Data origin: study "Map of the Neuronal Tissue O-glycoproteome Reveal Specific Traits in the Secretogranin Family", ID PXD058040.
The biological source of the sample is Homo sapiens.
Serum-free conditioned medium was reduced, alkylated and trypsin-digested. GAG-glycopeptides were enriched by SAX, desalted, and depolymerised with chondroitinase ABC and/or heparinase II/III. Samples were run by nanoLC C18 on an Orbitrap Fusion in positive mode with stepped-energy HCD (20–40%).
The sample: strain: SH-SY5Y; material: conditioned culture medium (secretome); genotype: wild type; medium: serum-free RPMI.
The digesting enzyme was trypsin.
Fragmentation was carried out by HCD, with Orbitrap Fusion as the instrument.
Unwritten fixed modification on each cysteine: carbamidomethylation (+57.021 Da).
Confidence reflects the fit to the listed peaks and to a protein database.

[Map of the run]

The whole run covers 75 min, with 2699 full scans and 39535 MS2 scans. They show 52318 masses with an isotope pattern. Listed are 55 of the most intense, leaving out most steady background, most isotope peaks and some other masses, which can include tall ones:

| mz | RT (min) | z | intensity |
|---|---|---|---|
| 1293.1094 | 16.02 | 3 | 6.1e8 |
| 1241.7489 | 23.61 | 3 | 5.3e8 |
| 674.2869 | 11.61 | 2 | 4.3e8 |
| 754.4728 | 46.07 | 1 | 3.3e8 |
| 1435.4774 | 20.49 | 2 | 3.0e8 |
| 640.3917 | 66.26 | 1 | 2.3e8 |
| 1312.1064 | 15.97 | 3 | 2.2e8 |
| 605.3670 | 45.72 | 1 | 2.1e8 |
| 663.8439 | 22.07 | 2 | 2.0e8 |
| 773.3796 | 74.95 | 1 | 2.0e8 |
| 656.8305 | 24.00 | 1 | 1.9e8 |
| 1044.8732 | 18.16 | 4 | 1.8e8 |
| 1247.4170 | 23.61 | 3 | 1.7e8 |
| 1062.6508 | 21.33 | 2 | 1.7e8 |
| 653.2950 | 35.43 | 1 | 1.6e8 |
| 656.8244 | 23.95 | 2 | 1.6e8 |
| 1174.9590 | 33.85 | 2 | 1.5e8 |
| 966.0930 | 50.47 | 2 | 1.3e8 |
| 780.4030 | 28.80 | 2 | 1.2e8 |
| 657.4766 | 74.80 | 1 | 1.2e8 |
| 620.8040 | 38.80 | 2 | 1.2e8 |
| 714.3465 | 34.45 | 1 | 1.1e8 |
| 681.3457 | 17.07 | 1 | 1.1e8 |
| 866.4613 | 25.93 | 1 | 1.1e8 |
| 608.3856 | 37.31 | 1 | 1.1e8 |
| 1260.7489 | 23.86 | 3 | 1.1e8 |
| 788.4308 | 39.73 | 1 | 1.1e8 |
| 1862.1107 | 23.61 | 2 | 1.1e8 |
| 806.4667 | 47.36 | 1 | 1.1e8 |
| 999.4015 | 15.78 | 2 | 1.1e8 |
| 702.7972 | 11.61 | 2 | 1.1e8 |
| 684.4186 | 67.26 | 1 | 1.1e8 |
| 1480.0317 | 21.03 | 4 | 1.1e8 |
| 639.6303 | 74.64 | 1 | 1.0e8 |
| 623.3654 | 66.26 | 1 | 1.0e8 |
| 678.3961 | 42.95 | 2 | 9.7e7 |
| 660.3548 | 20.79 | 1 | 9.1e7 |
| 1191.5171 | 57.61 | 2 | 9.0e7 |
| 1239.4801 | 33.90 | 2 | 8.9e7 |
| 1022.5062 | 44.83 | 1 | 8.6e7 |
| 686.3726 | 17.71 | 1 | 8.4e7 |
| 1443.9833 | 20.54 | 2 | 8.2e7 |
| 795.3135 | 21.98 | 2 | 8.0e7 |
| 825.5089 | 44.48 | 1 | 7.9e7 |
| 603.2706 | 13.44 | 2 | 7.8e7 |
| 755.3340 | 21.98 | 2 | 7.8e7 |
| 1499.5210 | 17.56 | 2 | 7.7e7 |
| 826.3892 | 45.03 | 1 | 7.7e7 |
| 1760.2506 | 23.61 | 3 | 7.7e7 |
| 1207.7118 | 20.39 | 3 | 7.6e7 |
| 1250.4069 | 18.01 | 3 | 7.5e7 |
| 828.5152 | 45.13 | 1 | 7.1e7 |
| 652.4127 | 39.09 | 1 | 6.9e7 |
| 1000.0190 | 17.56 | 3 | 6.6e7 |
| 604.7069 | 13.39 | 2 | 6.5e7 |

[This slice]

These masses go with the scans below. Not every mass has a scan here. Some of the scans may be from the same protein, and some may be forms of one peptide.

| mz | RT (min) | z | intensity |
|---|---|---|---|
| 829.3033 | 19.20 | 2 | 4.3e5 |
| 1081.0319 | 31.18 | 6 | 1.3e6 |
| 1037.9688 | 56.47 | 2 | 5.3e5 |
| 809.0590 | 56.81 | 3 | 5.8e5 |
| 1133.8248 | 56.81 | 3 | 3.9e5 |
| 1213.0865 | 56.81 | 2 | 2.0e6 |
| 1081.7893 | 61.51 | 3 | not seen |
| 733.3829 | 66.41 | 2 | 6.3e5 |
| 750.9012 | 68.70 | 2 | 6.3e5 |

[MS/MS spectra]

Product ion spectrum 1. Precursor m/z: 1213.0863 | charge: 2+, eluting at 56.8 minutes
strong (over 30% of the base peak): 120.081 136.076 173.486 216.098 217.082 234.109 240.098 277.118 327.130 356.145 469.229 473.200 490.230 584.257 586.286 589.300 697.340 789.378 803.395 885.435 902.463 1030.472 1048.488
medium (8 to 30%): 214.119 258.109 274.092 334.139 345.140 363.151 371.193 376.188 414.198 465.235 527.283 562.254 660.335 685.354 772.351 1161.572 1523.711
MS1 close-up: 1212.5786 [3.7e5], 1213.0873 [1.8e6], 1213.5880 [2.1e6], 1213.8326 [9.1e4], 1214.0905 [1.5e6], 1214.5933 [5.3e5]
Peptide: FEVNVAELPEEIDISTYIEQS
Confidence: 90%
Runners-up: none
Peaks accounted for:
ion	m/z
imm(F)	120.081
imm(Y)	136.076
internal VN	214.119
y2-H2O	216.098
y2-NH3	217.082
y2	234.109
internal EQ-H2O	240.098
internal EQ	258.109
b2	277.118
y3-H2O	345.140
internal PEE	356.145
y3	363.151
internal IEQ	371.193
b3	376.188
internal NVAE	414.198
internal ISTY	465.235
internal ELPE	469.229
b4-NH3	473.200
b4	490.230
internal PEEID	584.257
b5	589.300
b6	660.335
internal PEEIDI	697.340
b7-NH3	772.351
b7	789.378
b8-NH3	885.435
b8	902.463
y13	1523.711

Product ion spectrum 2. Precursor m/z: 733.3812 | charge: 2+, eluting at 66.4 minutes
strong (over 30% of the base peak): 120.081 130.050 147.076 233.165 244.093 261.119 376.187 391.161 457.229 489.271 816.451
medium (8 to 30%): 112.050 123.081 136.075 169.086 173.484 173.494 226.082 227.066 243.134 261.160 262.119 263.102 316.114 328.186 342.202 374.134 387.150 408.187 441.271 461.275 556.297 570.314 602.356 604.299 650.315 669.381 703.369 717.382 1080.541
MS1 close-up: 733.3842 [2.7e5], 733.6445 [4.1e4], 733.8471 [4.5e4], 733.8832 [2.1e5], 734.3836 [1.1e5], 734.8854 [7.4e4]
Peptide: LFDLLDVLEFNQ
Confidence: 99%
Runners-up: none
Peaks accounted for:
ion	m/z
imm(F)	120.081
y1-NH3	130.050
y1	147.076
a2	233.165
internal LE	243.134
y2-NH3	244.093
y2	261.119
b2	261.160
internal FN	262.119
internal FD	263.102
internal LDV	328.186
internal DLL	342.202
b3	376.187
y3-NH3	391.161
y3	408.187
internal LLDV	441.271
internal DLLD	457.229
a4	461.275
b4	489.271
b5	602.356
y5	650.315
b6	717.382
b7	816.451

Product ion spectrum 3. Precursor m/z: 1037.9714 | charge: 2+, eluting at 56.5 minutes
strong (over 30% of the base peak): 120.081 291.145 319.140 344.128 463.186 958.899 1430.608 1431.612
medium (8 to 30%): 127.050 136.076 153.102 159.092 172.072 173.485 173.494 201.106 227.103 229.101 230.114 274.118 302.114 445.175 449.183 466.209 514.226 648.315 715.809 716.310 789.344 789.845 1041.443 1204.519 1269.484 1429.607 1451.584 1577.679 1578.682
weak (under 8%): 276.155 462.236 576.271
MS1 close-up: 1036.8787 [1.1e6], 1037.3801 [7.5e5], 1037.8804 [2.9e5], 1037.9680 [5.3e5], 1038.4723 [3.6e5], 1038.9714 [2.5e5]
Peptide: EYFGAFGEIENIELPMDT
Confidence: 60%
Runners-up: another sequence or form (prob. 40%)
Peaks accounted for:
ion	m/z
imm(F)	120.081
imm(Y)	136.076
y4-H2O	445.175
y4	463.186
y5	576.271

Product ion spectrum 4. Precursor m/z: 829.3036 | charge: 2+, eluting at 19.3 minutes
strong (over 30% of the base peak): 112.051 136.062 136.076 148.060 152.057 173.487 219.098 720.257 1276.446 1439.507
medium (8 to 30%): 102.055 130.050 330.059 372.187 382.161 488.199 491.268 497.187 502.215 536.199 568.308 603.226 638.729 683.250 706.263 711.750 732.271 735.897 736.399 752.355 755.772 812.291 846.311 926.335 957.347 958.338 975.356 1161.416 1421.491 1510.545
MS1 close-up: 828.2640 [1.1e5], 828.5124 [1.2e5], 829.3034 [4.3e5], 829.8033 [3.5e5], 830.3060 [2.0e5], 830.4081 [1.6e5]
Peptide: SVDGEDENEGEDYAE
Confidence: 99%
Runners-up: none
Peaks accounted for:
ion	m/z
imm(E)	102.055
y1-H2O	130.050
imm(Y)	136.076
y1	148.060
y2	219.098
y3	382.161
b5	488.199
y4	497.187
b6	603.226
y6	683.250
b7	732.271
y7	812.291
b8	846.311
y8	926.335
b9-H2O	957.347
b9	975.356
b11	1161.416
b12	1276.446
b13-H2O	1421.491
b13	1439.507
b14	1510.545

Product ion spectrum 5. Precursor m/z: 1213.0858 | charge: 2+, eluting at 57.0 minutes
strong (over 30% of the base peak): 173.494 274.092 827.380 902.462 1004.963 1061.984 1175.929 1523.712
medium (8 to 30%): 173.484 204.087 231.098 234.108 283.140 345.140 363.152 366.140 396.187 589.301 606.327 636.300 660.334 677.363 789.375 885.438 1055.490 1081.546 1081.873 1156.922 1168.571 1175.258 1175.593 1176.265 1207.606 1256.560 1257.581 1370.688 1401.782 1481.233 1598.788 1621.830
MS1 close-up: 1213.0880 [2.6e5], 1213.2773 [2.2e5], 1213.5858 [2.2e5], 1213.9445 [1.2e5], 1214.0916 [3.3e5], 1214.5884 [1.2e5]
The same precursor as scan 1 and at about the same time. Shared peaks include that scan's b5, b6, b7, b8, y2, y3 and y13.
Peptide: FEVNVAELPEEIDISTYIEQS
Confidence: 90%
Runners-up: none
Peaks accounted for:
ion	m/z
y2	234.108
y3-H2O	345.140
y3	363.152
b5	589.301
b6	660.334
b7	789.375
y7	827.380
b8-NH3	885.438
b8	902.462
y9	1055.490
y10	1168.571
b12	1370.688
y13	1523.712
b14	1598.788

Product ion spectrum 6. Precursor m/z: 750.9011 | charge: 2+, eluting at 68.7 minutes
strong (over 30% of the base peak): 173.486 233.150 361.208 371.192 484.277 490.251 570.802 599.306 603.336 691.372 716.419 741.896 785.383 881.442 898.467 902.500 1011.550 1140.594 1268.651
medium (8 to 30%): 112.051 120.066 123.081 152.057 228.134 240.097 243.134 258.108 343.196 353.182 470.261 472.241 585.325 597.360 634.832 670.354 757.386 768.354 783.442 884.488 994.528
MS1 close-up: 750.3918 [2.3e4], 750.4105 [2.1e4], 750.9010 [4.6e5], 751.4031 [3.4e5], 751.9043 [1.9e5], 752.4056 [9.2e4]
Peptide: LNLEEWILEQLT
Confidence: 99%
Runners-up: none
Peaks accounted for:
ion	m/z
y1	120.066
b2	228.134
y2	233.150
internal EQ-H2O	240.097
internal LE	243.134
internal EQ	258.108
y3-H2O	343.196
internal LEQ-H2O	353.182
y3	361.208
internal LEQ	371.192
b4	470.261
y4-H2O	472.241
internal ILEQ	484.277
y4	490.251
y5-H2O	585.325
b5	599.306
y5	603.336
y6	716.419
prec-H2O 2+	741.896
a6	757.386
b6-NH3	768.354
b6	785.383
b7-NH3	881.442
y7-H2O	884.488
b7	898.467
y7	902.500
b8-NH3	994.528
b8	1011.550
b9	1140.594
b10	1268.651

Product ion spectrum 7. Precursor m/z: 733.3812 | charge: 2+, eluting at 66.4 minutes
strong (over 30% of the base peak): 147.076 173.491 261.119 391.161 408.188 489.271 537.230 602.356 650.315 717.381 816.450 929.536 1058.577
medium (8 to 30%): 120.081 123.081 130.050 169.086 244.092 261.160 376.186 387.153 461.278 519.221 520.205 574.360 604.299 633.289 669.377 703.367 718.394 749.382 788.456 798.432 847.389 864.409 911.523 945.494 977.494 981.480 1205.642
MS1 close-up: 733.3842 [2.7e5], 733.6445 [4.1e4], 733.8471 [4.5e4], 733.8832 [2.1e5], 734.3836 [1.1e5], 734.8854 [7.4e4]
The same precursor as scan 2 and at about the same time. The peaks in common include scan 2's b4, b5, b6, b7, y1, y2, y3 and y5.
Peptide: LFDLLDVLEFNQ
Confidence: 99%
Runners-up: none
Peaks accounted for:
ion	m/z
imm(F)	120.081
y1-NH3	130.050
y1	147.076
y2-NH3	244.092
y2	261.119
b2	261.160
b3	376.186
y3-NH3	391.161
y3	408.188
a4	461.278
b4	489.271
y4-H2O	519.221
y4-NH3	520.205
y4	537.230
a5	574.360
b5	602.356
y5-NH3	633.289
y5	650.315
b6	717.381
y6	749.382
a7	788.456
b7-H2O	798.432
b7	816.450
y7-NH3	847.389
y7	864.409
b8-H2O	911.523
b8	929.536
y8	977.494
b9	1058.577
b10	1205.642

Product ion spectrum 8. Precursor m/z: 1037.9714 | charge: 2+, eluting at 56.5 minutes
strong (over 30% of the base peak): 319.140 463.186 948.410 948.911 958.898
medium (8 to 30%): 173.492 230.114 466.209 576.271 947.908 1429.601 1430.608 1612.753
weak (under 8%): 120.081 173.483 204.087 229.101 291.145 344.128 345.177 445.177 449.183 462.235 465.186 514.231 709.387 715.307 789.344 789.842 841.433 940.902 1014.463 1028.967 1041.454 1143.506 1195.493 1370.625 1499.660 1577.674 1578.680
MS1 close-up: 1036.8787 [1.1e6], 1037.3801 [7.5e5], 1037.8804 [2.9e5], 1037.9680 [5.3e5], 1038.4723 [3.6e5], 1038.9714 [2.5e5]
Peptide: EYFGAFGEIENIELPMDT
Confidence: 90%
Runners-up: none
Peaks accounted for:
ion	m/z
imm(F)	120.081
internal PMD	344.128
y4-H2O	445.177
y4	463.186
y5	576.271
b6	715.307
b9	1014.463
prec-H2O 2+	1028.967
b10	1143.506
b12	1370.625
b13	1499.660
b14	1612.753

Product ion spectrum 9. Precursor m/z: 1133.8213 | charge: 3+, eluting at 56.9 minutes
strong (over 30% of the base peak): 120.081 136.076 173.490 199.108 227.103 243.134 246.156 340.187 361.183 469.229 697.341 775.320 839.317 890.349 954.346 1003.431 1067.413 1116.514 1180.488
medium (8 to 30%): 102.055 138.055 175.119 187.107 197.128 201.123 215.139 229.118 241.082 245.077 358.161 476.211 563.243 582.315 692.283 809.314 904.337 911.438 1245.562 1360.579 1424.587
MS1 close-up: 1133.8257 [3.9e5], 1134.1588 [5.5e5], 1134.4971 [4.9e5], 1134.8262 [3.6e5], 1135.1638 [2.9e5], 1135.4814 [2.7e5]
Peptide: LYDCQEEEIPELEIDVDELLDM(+15.99)ESDDAR
Confidence: 90%
Runners-up: none
Peaks accounted for:
ion	m/z
imm(E)	102.055
imm(Y)	136.076
y1	175.119
y2	246.156
internal EIP	340.187
internal EID	358.161
y3	361.183
internal EEIP	469.229
y4	476.211
y5	563.243
internal PELEI	582.315
y6	692.283
internal PELEID	697.341
y7-CH4SO	775.320
b6	809.314
y7	839.317
y8-CH4SO	890.349
y8	954.346
y25 3+	1003.431
y10-CH4SO	1116.514
b9	1180.488
y11-CH4SO	1245.562
y12-CH4SO	1360.579
y12	1424.587

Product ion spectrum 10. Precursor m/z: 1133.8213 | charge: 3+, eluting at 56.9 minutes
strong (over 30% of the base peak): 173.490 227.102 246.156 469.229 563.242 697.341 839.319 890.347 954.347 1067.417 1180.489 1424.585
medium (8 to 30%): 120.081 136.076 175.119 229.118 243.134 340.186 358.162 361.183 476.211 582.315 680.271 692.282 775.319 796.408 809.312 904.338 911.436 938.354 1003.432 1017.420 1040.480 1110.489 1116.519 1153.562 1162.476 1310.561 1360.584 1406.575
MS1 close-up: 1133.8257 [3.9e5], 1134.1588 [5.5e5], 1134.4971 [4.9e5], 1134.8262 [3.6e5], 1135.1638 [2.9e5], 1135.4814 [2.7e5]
Same precursor as scan 9 and at about the same time. Shared peaks include that scan's y3, y4, y5, y6, y7, y8, y12 and y25 3+.
Peptide: LYDCQEEEIPELEIDVDELLDM(+15.99)ESDDAR
Confidence: 99%
Runners-up: none
Peaks accounted for:
ion	m/z
imm(Y)	136.076
y1	175.119
internal PE	227.102
internal ID	229.118
internal EI	243.134
y2	246.156
internal EIP	340.186
internal EID	358.162
y3	361.183
internal EEIP	469.229
y4	476.211
y5	563.242
internal PELEI	582.315
b5	680.271
y6	692.282
internal PELEID	697.341
y7-CH4SO	775.319
b6	809.312
y7	839.319
y8-CH4SO	890.347
b7	938.354
y8	954.347
y25 3+	1003.432
y19 2+	1110.489
y10-CH4SO	1116.519
b9-H2O	1162.476
b9	1180.489
y12-CH4SO	1360.584
b11	1406.575
y12	1424.585

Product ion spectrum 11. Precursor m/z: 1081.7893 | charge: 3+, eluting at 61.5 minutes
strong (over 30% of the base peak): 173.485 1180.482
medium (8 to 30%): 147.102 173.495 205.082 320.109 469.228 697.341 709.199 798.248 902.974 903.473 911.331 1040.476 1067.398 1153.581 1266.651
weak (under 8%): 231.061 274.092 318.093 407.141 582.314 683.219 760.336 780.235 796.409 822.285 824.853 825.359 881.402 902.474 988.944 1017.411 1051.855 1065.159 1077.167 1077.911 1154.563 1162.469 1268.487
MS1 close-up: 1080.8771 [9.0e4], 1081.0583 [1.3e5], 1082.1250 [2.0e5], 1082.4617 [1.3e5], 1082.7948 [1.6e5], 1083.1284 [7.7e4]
Compared with scan 9, the neutral mass is about 156.10 Da lighter. Recurring here: scan 9's b9. Shifted by that mass: scan 9's y3 to 205.082 (y2 here), y4 to 320.109 (y3 here), y5 to 407.141 (y4 here), y7 to 683.219 (y6 here), y8 to 798.248 (y7 here).
Peptide: LYDCQEEEIPELEIDVDELLDM(+15.99)ESDDA
Confidence: 90%
Runners-up: none
Peaks accounted for:
ion	m/z
y2	205.082
internal DD	231.061
internal SDD	318.093
y3	320.109
y4	407.141
internal EEIP	469.228
internal PELEI	582.314
y6	683.219
internal PELEID	697.341
y7-H2O	780.235
y7	798.248
y8	911.331
b8	1067.398
b9-H2O	1162.469
b9	1180.482
y11	1268.487

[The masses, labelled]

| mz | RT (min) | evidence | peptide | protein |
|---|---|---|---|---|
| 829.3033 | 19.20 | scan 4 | SVDGEDENEGEDYAE | EIF4B |
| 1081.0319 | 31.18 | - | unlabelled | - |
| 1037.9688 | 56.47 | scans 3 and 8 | EYFGAFGEIENIELPMDT | HNRNPDL |
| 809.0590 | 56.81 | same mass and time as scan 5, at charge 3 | FEVNVAELPEEIDISTYIEQS | DDX39A |
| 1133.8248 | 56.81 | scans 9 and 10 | LYDCQEEEIPELEIDVDELLDM(+15.99)ESDDAR | PPP1R14B |
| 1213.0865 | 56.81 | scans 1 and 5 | FEVNVAELPEEIDISTYIEQS | DDX39A |
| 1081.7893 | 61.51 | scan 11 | LYDCQEEEIPELEIDVDELLDM(+15.99)ESDDA | PPP1R14B |
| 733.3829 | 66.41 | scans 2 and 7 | LFDLLDVLEFNQ | DDX39A (or a close relative) |
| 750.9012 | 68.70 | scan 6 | LNLEEWILEQLT | PPP1R14B (or a close relative) |

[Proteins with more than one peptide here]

- Scans 1, 2, 5 and 7: 2 peptides of ATP-dependent RNA helicase DDX39A (DDX39A, O00148). These scans cover residues 277-288 and 406-426 of its 427 residues. 1 of the peptides could also come from a close relative.
- Scans 6, 9, 10 and 11: 3 peptides of Protein phosphatase 1 regulatory subunit 14B (PPP1R14B, Q96C90). These scans cover residues 69-80 and 82-109 of its 147 residues. 1 of the peptides could also come from a close relative.